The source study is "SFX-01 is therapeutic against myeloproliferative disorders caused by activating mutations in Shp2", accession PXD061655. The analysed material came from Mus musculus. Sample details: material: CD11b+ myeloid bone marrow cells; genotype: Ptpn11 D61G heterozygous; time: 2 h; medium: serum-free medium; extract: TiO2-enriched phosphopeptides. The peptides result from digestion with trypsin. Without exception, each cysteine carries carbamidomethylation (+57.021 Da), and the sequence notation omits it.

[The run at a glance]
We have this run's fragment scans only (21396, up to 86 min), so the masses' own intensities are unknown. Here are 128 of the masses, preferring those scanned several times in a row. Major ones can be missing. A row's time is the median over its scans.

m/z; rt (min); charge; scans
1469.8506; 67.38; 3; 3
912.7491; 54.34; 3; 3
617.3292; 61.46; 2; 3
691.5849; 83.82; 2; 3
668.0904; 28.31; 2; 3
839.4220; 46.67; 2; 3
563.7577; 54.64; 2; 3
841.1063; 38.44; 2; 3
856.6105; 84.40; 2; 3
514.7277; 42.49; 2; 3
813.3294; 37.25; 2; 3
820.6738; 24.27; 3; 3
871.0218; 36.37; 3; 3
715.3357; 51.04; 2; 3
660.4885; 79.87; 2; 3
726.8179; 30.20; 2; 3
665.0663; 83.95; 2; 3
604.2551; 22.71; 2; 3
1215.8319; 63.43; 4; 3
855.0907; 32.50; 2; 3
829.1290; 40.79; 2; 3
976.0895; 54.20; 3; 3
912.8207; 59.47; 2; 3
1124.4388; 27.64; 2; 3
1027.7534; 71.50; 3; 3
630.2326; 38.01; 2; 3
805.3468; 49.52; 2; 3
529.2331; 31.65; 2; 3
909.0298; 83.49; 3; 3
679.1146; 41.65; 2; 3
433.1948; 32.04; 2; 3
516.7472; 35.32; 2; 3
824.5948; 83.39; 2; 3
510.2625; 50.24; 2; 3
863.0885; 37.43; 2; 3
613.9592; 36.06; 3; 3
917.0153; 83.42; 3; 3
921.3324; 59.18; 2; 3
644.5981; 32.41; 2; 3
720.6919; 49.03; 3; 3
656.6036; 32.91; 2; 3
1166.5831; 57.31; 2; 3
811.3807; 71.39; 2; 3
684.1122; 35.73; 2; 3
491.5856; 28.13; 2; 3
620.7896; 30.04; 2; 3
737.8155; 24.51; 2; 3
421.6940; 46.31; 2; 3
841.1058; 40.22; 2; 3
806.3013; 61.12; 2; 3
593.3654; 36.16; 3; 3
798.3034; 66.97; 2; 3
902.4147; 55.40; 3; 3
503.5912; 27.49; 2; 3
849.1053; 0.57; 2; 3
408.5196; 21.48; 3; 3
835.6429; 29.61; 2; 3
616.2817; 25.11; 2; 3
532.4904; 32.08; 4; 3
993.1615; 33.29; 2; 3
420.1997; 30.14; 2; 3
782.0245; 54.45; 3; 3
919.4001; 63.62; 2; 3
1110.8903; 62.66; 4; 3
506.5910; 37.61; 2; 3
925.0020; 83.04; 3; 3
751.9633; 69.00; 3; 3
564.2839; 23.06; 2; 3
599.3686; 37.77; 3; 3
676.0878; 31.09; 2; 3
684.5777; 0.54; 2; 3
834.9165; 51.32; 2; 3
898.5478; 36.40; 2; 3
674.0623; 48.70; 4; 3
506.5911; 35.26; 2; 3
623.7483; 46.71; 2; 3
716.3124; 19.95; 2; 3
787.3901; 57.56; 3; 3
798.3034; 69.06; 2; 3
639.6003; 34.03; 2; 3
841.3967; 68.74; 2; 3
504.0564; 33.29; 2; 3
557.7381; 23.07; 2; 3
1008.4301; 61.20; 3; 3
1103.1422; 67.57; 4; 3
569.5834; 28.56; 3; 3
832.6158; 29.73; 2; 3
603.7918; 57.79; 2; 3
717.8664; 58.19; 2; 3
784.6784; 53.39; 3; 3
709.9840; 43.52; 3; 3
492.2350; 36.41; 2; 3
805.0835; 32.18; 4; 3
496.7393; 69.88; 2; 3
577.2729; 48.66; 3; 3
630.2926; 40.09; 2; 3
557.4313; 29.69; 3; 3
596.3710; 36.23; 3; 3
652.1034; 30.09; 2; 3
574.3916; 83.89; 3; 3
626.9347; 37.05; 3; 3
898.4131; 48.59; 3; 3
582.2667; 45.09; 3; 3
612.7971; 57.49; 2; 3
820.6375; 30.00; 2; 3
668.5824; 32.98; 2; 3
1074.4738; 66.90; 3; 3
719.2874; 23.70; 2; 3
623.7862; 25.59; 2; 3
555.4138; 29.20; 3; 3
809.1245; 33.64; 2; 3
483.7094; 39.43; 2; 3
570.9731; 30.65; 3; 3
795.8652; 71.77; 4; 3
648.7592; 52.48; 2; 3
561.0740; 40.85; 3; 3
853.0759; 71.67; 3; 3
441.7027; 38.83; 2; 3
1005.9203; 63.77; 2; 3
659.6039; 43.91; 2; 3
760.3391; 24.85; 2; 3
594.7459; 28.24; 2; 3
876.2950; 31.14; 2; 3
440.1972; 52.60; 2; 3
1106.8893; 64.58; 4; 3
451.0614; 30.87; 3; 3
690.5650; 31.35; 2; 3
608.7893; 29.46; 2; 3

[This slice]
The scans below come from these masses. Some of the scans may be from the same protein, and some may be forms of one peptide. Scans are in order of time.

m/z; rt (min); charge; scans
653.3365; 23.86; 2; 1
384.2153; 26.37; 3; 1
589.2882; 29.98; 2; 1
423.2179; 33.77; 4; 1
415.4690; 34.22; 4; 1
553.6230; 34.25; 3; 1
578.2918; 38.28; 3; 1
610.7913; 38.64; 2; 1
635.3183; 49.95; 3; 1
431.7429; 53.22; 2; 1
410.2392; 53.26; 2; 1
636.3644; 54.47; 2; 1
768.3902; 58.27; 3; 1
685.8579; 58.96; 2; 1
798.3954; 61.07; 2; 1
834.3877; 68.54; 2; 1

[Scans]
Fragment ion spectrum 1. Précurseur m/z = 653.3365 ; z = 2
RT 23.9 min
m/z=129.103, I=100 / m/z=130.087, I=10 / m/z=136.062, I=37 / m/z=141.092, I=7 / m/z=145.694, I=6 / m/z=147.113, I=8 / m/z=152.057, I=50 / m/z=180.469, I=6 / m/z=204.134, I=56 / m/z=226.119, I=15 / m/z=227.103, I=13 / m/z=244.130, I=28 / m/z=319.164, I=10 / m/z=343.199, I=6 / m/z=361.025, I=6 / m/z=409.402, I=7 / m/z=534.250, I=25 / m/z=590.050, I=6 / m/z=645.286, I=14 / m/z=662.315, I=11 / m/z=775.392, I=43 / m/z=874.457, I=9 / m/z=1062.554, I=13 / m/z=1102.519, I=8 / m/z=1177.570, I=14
Ranking: {"KDSTVLQNTDGK": "near certain"}
Explained peaks: 129.103 y1-H2O | 204.134 y2 | 775.392 y7 | 244.130 b2 | 534.250 y5 | 226.119 b2-H2O | 645.286 y6-NH3 | 1177.570 y11 | 227.103 b2-NH3 | 1062.554 y10 | 662.315 y6 | 130.087 y1-NH3 | 319.164 y3 | 874.457 y8 | 1102.519 b10 | 147.113 y1

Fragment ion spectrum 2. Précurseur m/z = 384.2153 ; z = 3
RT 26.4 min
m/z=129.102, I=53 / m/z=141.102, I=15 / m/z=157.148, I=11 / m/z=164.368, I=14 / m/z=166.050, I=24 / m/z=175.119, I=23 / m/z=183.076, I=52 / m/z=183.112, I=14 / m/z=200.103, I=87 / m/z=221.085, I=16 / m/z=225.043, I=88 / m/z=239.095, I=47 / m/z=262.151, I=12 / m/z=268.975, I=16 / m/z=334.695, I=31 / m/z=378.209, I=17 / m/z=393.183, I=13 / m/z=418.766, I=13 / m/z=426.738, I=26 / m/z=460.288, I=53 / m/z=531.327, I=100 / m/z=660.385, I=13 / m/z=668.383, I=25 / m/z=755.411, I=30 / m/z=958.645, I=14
Ranking: {"AQVPSHAVVSR": "near certain"}
Explained peaks: 531.327 y5 | 200.103 b2 | 460.288 y4 | 183.076 b2-NH3 | 334.695 y6^2+ | 755.411 y7 | 426.738 y8^2+ | 668.383 y6 | 175.119 y1 | 378.209 y7^2+ | 262.151 y2

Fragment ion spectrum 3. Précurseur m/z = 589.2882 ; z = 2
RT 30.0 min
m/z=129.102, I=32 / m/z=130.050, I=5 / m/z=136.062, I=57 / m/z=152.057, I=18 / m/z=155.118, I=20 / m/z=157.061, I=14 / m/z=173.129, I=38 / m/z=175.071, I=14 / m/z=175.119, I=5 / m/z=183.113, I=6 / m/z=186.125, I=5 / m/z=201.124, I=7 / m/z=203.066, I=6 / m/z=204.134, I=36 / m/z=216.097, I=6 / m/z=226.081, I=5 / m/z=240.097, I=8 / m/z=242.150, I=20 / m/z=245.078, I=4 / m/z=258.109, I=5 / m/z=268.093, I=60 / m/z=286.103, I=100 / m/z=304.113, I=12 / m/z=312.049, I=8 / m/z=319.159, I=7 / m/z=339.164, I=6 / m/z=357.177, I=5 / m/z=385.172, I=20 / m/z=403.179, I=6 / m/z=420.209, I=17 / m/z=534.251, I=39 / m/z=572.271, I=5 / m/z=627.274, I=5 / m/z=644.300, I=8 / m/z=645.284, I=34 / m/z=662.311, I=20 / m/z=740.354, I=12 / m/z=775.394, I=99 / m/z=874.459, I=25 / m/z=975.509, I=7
Against scan 1, this peptide measures about 128.10 Da lighter. Shared peaks include that scan's y2, y3, y5, y6, y7 and y8.
Ranking: {"DSTVLQNTDGK": "near certain"}
Explained peaks: 286.103 b3-H2O | 775.394 y7 | 534.251 y5 | 173.129 TV-CO internal | 204.134 y2 | 645.284 y6-NH3 | 129.102 y1-H2O | 874.459 y8 | 242.150 LQ internal | 385.172 b4-H2O | 662.311 y6 | 420.209 y4 | 175.071 a2 | 304.113 b3 | 740.354 b7-H2O | 644.300 y6-H2O | 319.159 y3 | 975.509 y9 | 201.124 TV internal | 183.113 TV-H2O internal | 203.066 b2 | 216.097 NT internal | 403.179 b4 | 186.125 y2-H2O

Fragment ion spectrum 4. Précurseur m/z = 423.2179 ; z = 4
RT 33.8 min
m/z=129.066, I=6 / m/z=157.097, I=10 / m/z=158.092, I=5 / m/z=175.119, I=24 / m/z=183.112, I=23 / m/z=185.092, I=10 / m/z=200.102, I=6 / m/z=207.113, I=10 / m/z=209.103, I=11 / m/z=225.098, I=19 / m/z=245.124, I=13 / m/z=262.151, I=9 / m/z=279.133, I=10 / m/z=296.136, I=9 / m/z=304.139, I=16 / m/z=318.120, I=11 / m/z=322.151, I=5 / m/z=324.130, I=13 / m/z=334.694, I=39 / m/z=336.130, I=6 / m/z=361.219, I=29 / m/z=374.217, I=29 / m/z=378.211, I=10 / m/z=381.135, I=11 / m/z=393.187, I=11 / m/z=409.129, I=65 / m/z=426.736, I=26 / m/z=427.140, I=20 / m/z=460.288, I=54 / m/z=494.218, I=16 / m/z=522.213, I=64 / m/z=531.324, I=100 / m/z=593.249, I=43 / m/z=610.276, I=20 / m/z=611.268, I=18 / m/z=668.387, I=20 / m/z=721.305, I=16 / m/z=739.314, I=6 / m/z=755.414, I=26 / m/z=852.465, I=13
Relative to scan 2, the neutral mass is about 539.22 Da heavier. Recurring here: that scan's y2, y4, y5, y6, y6^2+, y7, y7^2+ and y8^2+. Shifted by that mass: that scan's b2 to 739.314 (b6 here).
Ranking: {"ECHLAQVPSHAVVSR": "near certain"}
Explained peaks: 531.324 y5 | 409.129 b3-H2O | 522.213 b4-H2O | 460.288 y4 | 593.249 b5-H2O | 334.694 y6^2+ | 361.219 y3 | 755.414 y7 | 426.736 y8^2+ | 175.119 y1 | 668.387 y6 | 427.140 b3 | 225.098 SH internal | 611.268 b5 | 721.305 b6-H2O | 304.139 PSH-H2O internal | 852.465 y8 | 245.124 y2-NH3 | 209.103 HA internal | 393.187 PSHA internal | 378.211 y7^2+ | 185.092 PS internal | 157.097 PS-CO internal | 296.136 SHA internal | 262.151 y2 | 200.102 AQ internal | 739.314 b6 | 322.151 PSH internal | 158.092 y1-NH3

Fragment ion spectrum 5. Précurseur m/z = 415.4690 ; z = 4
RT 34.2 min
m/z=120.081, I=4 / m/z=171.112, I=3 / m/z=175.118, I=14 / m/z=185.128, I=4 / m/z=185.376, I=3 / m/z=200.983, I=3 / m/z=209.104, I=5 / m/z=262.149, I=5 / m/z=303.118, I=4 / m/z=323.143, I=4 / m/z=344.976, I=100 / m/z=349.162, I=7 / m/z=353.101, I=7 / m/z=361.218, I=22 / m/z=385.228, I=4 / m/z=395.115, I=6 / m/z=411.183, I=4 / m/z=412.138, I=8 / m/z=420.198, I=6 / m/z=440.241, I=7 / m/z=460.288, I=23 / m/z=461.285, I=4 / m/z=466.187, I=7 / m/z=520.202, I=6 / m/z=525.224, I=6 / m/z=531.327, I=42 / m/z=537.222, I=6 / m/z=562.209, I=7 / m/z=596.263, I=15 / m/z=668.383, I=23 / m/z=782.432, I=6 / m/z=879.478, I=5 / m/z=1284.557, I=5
Ranking: {"NCHLAIAPNHAVVSR": "near certain"}
Explained peaks: 531.327 y5 | 668.383 y6 | 460.288 y4 | 361.218 y3 | 596.263 b5 | 175.118 y1 | 412.138 b3 | 440.241 y8^2+ | 349.162 PNH internal | 782.432 y7 | 420.198 APNH internal | 395.115 b3-NH3 | 525.224 b4 | 879.478 y8 | 209.104 HA internal | 262.149 y2 | 411.183 CHL internal | 185.128 LA internal | 323.143 NHA internal | 171.112 AV internal

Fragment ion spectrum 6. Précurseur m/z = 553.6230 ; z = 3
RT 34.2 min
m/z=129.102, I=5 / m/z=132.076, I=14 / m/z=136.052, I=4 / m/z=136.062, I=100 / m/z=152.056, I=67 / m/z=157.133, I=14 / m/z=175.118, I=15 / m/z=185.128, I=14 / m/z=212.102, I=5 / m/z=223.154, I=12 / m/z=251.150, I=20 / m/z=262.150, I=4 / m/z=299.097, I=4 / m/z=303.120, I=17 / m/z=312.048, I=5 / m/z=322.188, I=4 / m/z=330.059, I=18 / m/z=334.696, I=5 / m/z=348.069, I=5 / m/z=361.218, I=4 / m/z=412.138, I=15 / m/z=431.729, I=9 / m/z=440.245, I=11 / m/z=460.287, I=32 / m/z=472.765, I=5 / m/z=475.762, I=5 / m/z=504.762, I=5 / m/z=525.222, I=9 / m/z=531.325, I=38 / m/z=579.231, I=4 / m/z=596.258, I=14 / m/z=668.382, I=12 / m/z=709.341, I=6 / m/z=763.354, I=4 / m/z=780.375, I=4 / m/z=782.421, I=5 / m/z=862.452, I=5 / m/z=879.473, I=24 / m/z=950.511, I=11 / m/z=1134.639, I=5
The same neutral mass as scan 5, in a different charge state and at about the same time. Shared peaks include that scan's y2, y3, y4, y5, y6, y7, y8 and y8^2+.
Ranking: {"NCHLAIAPNHAVVSR": "near certain"}
Explained peaks: 531.325 y5 | 460.287 y4 | 879.473 y8 | 251.150 HL internal | 412.138 b3 | 175.118 y1 | 157.133 LA-CO internal | 185.128 LA internal | 596.258 b5 | 223.154 HL-CO internal | 668.382 y6 | 950.511 y9 | 440.245 y8^2+ | 431.729 y8-NH3^2+ | 525.222 b4 | 709.341 b6 | 862.452 y8-NH3 | 782.421 y7 | 212.102 PN internal | 475.762 y9^2+ | 334.696 y6^2+ | 1134.639 y11 | 361.218 y3 | 780.375 b7 | 763.354 b7-NH3 | 262.150 y2 | 322.188 HLA internal | 579.231 b5-NH3

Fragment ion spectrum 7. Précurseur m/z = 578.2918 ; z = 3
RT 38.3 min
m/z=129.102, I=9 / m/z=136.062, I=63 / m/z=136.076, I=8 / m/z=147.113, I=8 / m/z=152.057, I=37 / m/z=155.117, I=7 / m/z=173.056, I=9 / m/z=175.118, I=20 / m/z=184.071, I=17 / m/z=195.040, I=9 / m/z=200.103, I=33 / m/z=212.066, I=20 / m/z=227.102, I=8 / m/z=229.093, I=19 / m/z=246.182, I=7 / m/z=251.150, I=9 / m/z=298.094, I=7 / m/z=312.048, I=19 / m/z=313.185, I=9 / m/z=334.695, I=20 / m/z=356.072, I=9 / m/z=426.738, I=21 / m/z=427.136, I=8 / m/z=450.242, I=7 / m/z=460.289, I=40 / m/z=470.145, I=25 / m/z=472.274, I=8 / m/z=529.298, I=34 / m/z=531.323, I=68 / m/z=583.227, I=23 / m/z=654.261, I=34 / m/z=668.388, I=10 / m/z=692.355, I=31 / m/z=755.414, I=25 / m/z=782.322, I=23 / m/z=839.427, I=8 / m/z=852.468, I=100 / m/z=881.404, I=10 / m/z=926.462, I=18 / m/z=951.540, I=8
Relative to scan 4, this peptide measures about 43.01 Da heavier. The peaks in common include that scan's y1, y4, y5, y6, y6^2+, y7, y8 and y8^2+. Shifted by that mass: scan 4's b3 to 470.145, b6 to 782.322.
Ranking: {"[+43.0058]-ECHLAQVPSHAVVSR": "very likely"}
Explained peaks: 852.468 y8 | 531.323 y5 | 460.289 y4 | 654.261 b5 | 200.103 AQ internal | 470.145 b3 | 755.414 y7 | 583.227 b4 | 782.322 b6 | 426.738 y8^2+ | 334.695 y6^2+ | 175.118 y1 | 881.404 b7 | 668.388 y6 | 173.056 b1 | 313.185 LAQ internal | 251.150 HL internal | 951.540 y9 | 298.094 CH internal | 450.242 HLAQ internal

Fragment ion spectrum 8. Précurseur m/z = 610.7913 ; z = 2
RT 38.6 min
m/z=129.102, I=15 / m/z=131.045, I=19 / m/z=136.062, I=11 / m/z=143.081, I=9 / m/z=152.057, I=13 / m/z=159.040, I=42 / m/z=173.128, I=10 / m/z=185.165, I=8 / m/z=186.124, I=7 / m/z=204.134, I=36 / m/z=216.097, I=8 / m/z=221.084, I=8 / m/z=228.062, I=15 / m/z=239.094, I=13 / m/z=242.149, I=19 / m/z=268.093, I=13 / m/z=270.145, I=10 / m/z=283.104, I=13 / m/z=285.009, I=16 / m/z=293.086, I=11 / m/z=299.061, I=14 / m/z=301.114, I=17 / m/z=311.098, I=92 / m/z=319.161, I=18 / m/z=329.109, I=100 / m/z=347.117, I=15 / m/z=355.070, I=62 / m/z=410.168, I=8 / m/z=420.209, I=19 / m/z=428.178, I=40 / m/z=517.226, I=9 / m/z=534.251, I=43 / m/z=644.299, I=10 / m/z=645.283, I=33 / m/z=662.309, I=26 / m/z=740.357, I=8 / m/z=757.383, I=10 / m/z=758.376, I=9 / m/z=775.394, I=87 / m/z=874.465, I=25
Against scan 3, this peptide measures about 43.01 Da heavier. Recurring here: scan 3's y2, y3, y4, y5, y6, y7 and y8. Moved by the same mass: that scan's b3 to 347.117.
Ranking: {"[+43.0058]-DSTVLQNTDGK": "very likely"}
Explained peaks: 329.109 b3-H2O | 775.394 y7 | 534.251 y5 | 159.040 b1 | 428.178 b4-H2O | 204.134 y2 | 645.283 y6-NH3 | 662.309 y6 | 874.465 y8 | 420.209 y4 | 242.149 LQ internal | 131.045 a1 | 319.161 y3 | 129.102 y1-H2O | 228.062 b2-H2O | 347.117 b3 | 644.299 y6-H2O | 757.383 y7-H2O | 517.226 y5-NH3 | 216.097 NT internal | 186.124 y2-H2O

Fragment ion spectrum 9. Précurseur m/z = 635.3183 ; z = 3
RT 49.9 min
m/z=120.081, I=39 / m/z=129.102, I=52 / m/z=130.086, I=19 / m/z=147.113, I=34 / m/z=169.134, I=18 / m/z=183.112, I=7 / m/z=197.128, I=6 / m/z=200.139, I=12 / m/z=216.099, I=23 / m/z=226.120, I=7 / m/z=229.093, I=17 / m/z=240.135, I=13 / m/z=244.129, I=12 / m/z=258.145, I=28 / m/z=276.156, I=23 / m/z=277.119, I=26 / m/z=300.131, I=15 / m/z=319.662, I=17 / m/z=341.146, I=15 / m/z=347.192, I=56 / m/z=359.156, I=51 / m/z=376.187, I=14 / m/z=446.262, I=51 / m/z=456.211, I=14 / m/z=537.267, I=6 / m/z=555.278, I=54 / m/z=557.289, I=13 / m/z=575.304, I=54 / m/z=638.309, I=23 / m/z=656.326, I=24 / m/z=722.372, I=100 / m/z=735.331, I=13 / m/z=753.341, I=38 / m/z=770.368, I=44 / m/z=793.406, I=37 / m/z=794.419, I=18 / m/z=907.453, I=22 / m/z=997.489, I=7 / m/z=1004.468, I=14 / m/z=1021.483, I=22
Ranking: {"KDDPVTNLNNAFEVAEK": "near certain"}
Explained peaks: 722.372 y6 | 347.192 y3 | 555.278 b5 | 575.304 y5 | 129.102 y1-H2O | 446.262 y4 | 359.156 b3 | 770.368 b7 | 120.081 F immonium | 753.341 b7-NH3 | 793.406 y7 | 147.113 y1 | 258.145 y2-H2O | 277.119 FE internal | 656.326 b6 | 216.099 TN internal | 276.156 y2 | 638.309 b6-H2O | 907.453 y8 | 130.086 y1-NH3 | 169.134 PV-CO internal | 319.662 b6-H2O^2+ | 229.093 NN internal | 341.146 b3-H2O | 300.131 NNA internal | 376.187 FEV internal | 456.211 b4 | 1004.468 y9-NH3 | 557.289 y5-H2O | 244.129 b2 | 226.120 b2-H2O | 997.489 b9 | 197.128 PV internal | 537.267 b5-H2O

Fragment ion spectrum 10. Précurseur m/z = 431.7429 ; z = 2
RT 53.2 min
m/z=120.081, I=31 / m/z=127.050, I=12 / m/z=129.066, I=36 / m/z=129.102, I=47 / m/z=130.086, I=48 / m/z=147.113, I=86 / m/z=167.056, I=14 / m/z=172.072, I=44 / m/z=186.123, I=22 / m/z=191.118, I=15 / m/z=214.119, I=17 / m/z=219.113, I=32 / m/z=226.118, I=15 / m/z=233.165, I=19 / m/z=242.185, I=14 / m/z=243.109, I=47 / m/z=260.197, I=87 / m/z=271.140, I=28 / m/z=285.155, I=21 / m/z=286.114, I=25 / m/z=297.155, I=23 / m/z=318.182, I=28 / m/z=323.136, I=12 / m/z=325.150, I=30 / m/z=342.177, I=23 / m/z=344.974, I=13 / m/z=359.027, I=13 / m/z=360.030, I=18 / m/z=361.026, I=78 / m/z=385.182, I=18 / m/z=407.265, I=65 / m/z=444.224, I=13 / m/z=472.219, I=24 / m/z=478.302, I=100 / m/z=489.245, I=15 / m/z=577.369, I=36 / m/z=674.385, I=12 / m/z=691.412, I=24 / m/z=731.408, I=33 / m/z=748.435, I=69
Ranking: {"[+43.0058]-AGNVAFLK": "very likely"}
Explained peaks: 478.302 y4 | 260.197 y2 | 147.113 y1 | 748.435 y7 | 407.265 y3 | 130.086 y1-NH3 | 129.102 y1-H2O | 172.072 b2 | 577.369 y5 | 731.408 y7-NH3 | 219.113 AF internal | 120.081 F immonium | 271.140 GNV internal | 318.182 VAF internal | 286.114 b3 | 691.412 y6 | 342.177 GNVA internal | 186.123 NV-CO internal | 285.155 NVA internal | 385.182 b4 | 214.119 NV internal | 191.118 AF-CO internal | 242.185 y2-H2O | 674.385 y6-NH3

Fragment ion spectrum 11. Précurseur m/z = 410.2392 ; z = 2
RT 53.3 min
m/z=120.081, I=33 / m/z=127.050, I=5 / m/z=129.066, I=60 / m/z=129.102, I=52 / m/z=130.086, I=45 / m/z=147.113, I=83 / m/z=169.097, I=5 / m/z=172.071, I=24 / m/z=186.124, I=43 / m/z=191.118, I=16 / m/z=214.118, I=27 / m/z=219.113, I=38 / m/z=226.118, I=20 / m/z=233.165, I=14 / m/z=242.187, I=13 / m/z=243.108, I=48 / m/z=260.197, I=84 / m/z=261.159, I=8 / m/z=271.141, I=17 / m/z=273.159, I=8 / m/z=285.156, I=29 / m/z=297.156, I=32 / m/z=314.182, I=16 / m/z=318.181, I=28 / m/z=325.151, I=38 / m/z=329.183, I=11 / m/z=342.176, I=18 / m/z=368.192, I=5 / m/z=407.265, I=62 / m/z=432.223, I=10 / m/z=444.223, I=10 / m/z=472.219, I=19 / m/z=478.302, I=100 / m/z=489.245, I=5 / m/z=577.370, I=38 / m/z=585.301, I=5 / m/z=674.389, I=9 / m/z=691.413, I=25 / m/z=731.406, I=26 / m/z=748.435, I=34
Compared with scan 10, this peptide measures about 43.01 Da lighter. Shared peaks include that scan's y1, y2, y3, y4, y5, y6 and y7. Shifted by that mass: scan 10's b2 to 129.066, b3 to 243.108, b4 to 342.176.
Ranking: {"AGNVAFLK": "near certain"}
Explained peaks: 478.302 y4 | 260.197 y2 | 147.113 y1 | 407.265 y3 | 129.066 b2 | 129.102 y1-H2O | 243.108 b3 | 130.086 y1-NH3 | 186.124 NV-CO internal | 325.151 b4-NH3 | 577.370 y5 | 219.113 AF internal | 748.435 y7 | 120.081 F immonium | 285.156 NVA internal | 318.181 VAF internal | 214.118 NV internal | 731.406 y7-NH3 | 691.413 y6 | 172.071 GN internal | 342.176 b4 | 271.141 GNV internal | 314.182 a4 | 191.118 AF-CO internal | 233.165 FL-CO internal | 242.187 y2-H2O | 432.223 NVAF internal | 674.389 y6-NH3 | 261.159 FL internal

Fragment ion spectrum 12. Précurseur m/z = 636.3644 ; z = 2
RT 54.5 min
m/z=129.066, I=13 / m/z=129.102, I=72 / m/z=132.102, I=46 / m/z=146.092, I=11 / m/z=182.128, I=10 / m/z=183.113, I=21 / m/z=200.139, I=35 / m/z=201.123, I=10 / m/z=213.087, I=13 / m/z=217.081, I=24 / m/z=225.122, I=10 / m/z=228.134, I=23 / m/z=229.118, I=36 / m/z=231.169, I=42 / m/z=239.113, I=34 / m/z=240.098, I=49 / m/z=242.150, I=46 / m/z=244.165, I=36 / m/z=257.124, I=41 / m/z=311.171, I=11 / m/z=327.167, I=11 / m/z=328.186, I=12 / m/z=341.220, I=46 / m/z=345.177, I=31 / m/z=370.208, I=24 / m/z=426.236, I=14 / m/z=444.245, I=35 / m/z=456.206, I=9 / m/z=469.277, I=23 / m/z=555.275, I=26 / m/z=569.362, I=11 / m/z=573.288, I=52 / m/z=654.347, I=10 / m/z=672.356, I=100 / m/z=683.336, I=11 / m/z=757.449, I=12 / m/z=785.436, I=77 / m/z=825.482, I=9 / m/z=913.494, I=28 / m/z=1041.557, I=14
Ranking: {"TDKVEVLQQVL": "near certain"}
Explained peaks: 672.356 b6 | 785.436 b7 | 573.288 b5 | 242.150 LQ internal | 341.220 y3-H2O | 132.102 y1 | 231.169 y2 | 257.124 QQ internal | 229.118 VE internal | 200.139 QV-CO internal | 444.245 b4 | 345.177 b3 | 913.494 b8 | 555.275 b5-H2O | 217.081 b2 | 370.208 LQQ internal | 469.277 y4-H2O | 228.134 QV internal | 426.236 b4-H2O | 1041.557 b9 | 757.449 a7 | 328.186 VEV internal | 327.167 b3-H2O | 654.347 b6-H2O | 201.123 VE-CO internal

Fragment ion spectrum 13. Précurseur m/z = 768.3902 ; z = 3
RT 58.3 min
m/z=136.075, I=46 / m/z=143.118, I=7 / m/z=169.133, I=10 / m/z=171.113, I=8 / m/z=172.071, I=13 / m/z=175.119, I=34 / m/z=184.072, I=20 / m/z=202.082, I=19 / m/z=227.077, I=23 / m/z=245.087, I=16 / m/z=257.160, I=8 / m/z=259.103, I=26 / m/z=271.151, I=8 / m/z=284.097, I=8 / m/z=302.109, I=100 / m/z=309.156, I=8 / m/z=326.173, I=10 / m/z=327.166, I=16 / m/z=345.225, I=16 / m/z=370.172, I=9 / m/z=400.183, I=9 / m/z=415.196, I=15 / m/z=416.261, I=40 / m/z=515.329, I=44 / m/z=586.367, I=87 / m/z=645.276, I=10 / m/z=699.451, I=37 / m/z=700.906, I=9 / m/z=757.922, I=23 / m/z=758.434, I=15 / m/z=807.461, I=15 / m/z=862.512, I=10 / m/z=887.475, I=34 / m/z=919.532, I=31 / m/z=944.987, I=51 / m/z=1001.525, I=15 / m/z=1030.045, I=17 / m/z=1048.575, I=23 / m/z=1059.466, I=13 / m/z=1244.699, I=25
Ranking: {"[+43.0058]-SNGLDCVNRPVEGYLAVAAVR": "very likely"}
Explained peaks: 302.109 b3 | 586.367 y6 | 944.987 y17^2+ | 136.075 Y immonium | 515.329 y5 | 416.261 y4 | 699.451 y7 | 887.475 y16^2+ | 175.119 y1 | 919.532 y9 | 1244.699 y12 | 757.922 y14^2+ | 1048.575 y10 | 227.077 b2-H2O | 1030.045 y19^2+ | 345.225 y3 | 245.087 b2 | 807.461 y15^2+ | 415.196 b4 | 1001.525 y18^2+ | 1059.466 b9 | 172.071 NG internal | 326.173 PVE internal | 862.512 y8 | 700.906 y13^2+ | 400.183 NGLD internal | 257.160 y2-NH3 | 171.113 GL internal | 271.151 NR internal | 284.097 b3-H2O | 143.118 GL-CO internal

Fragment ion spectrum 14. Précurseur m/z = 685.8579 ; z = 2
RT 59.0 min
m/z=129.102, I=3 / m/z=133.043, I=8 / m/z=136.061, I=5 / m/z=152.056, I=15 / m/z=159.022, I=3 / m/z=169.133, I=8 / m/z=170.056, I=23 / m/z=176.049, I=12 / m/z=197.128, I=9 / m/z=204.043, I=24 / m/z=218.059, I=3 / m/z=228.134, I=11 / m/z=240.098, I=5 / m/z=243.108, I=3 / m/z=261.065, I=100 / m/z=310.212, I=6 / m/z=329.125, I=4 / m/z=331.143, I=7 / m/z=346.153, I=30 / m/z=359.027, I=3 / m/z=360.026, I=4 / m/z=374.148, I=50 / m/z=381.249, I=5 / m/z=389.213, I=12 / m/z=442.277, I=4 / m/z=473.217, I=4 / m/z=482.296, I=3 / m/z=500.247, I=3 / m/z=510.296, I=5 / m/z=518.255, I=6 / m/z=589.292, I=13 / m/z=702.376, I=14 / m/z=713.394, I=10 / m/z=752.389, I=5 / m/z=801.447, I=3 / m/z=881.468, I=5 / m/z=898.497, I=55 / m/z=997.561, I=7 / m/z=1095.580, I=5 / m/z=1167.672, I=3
Ranking: {"[+43.0058]-CGLVPVLAENQK": "very likely"}
Explained peaks: 261.065 b2 | 898.497 y8 | 374.148 b3 | 346.153 a3 | 204.043 b1 | 702.376 y6 | 589.292 y5 | 389.213 y3 | 176.049 a1 | 197.128 VP internal | 133.043 C(cam) immonium | 169.133 VP-CO internal | 997.561 y9 | 518.255 y4 | 310.212 LVP internal | 381.249 PVLA internal | 881.468 y8-NH3 | 473.217 b4 | 500.247 y4-H2O | 243.108 NQ internal | 801.447 y7 | 1167.672 y11 | 129.102 y1-H2O

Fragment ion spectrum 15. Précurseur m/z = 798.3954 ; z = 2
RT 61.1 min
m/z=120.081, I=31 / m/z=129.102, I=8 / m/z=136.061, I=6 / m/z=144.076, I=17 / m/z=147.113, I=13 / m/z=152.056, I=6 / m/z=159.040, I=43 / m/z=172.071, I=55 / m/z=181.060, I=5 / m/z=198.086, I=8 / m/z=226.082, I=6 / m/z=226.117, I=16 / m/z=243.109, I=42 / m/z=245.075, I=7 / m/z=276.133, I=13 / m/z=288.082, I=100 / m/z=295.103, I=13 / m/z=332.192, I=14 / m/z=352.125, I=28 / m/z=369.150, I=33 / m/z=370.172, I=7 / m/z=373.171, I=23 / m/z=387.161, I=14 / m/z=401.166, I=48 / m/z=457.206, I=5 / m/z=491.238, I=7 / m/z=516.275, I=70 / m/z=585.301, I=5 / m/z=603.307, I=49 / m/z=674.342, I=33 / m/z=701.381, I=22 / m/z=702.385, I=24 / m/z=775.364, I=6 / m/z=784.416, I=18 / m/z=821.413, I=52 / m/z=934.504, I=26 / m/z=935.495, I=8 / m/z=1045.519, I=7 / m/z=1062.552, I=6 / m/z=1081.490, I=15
Ranking: {"[+43.0058]-QASGFQLFASPSGQK": "very likely"}
Explained peaks: 516.275 y5 | 172.071 b1 | 821.413 y8 | 603.307 y6 | 243.109 b2 | 369.150 b4-H2O | 674.342 y7 | 120.081 F immonium | 934.504 y9 | 144.076 a1 | 332.192 y3 | 387.161 b4 | 147.113 y1 | 276.133 FQ internal | 129.102 y1-H2O | 1045.519 y10-NH3 | 370.172 PSGQ internal | 775.364 b7 | 226.082 b2-NH3 | 1062.552 y10 | 585.301 y6-H2O

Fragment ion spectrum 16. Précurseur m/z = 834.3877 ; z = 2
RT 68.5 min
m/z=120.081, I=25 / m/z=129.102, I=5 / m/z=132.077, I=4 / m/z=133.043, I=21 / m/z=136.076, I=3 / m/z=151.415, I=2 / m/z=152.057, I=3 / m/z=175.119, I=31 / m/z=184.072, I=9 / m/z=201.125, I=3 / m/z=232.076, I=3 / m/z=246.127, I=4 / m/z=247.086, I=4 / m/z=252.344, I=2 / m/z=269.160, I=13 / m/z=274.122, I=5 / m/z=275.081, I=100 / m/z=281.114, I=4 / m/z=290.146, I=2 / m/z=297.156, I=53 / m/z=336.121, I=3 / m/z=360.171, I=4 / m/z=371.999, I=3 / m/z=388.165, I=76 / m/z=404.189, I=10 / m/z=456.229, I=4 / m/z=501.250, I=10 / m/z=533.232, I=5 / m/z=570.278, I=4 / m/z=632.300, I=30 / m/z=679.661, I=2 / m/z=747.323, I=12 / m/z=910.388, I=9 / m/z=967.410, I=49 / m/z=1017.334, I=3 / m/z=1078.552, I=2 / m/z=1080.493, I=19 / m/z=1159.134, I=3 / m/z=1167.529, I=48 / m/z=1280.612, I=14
Ranking: {"[+43.0058]-ACLISLGYDVENDR": "very likely"}
Explained peaks: 275.081 b2 | 388.165 b3 | 967.410 y8 | 1167.529 y10 | 175.119 y1 | 632.300 y5 | 133.043 C(cam) immonium | 1080.493 y9 | 1280.612 y11 | 747.323 y6 | 501.250 b4 | 404.189 y3 | 910.388 y7 | 274.122 CL internal | 533.232 y4 | 246.127 CL-CO internal | 247.086 a2 | 360.171 a3 | 136.076 Y immonium | 201.125 IS internal | 336.121 GYD internal | 290.146 y2

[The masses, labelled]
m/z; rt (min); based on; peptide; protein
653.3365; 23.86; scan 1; KDSTVLQNTDGK; Ltf
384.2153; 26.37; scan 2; AQVPSHAVVSR; Ltf
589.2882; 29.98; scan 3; DSTVLQNTDGK; Ltf
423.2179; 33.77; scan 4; ECHLAQVPSHAVVSR; Ltf
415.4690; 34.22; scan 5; NCHLAIAPNHAVVSR; Ltf
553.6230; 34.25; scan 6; NCHLAIAPNHAVVSR; Ltf
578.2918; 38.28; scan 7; [+43.0058]-ECHLAQVPSHAVVSR; Ltf
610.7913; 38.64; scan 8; [+43.0058]-DSTVLQNTDGK; Ltf
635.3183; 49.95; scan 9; KDDPVTNLNNAFEVAEK; Actn4
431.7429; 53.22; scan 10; [+43.0058]-AGNVAFLK; Ltf
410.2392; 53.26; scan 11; AGNVAFLK; Ltf
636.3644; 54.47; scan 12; TDKVEVLQQVL; Ltf
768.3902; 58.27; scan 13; [+43.0058]-SNGLDCVNRPVEGYLAVAAVR; Ltf
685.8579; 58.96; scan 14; [+43.0058]-CGLVPVLAENQK; Ltf
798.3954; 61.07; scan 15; [+43.0058]-QASGFQLFASPSGQK; Ltf
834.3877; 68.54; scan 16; [+43.0058]-ACLISLGYDVENDR; Actn4

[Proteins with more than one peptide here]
- Scans 1, 2, 3, 4, 5, 6, 7, 8, 10, 11, 12, 13, 14 and 15: 10 peptides of Lactotransferrin (Ltf, P08071). These scans cover residues 262-276, 300-314, 423-434, 438-458, 555-573 and 604-629 of its 707 residues.
- Scans 9 and 16: 2 peptides of Alpha-actinin-4 (Actn4, P57780). These scans cover residues 218-234 and 793-806 of its 912 residues.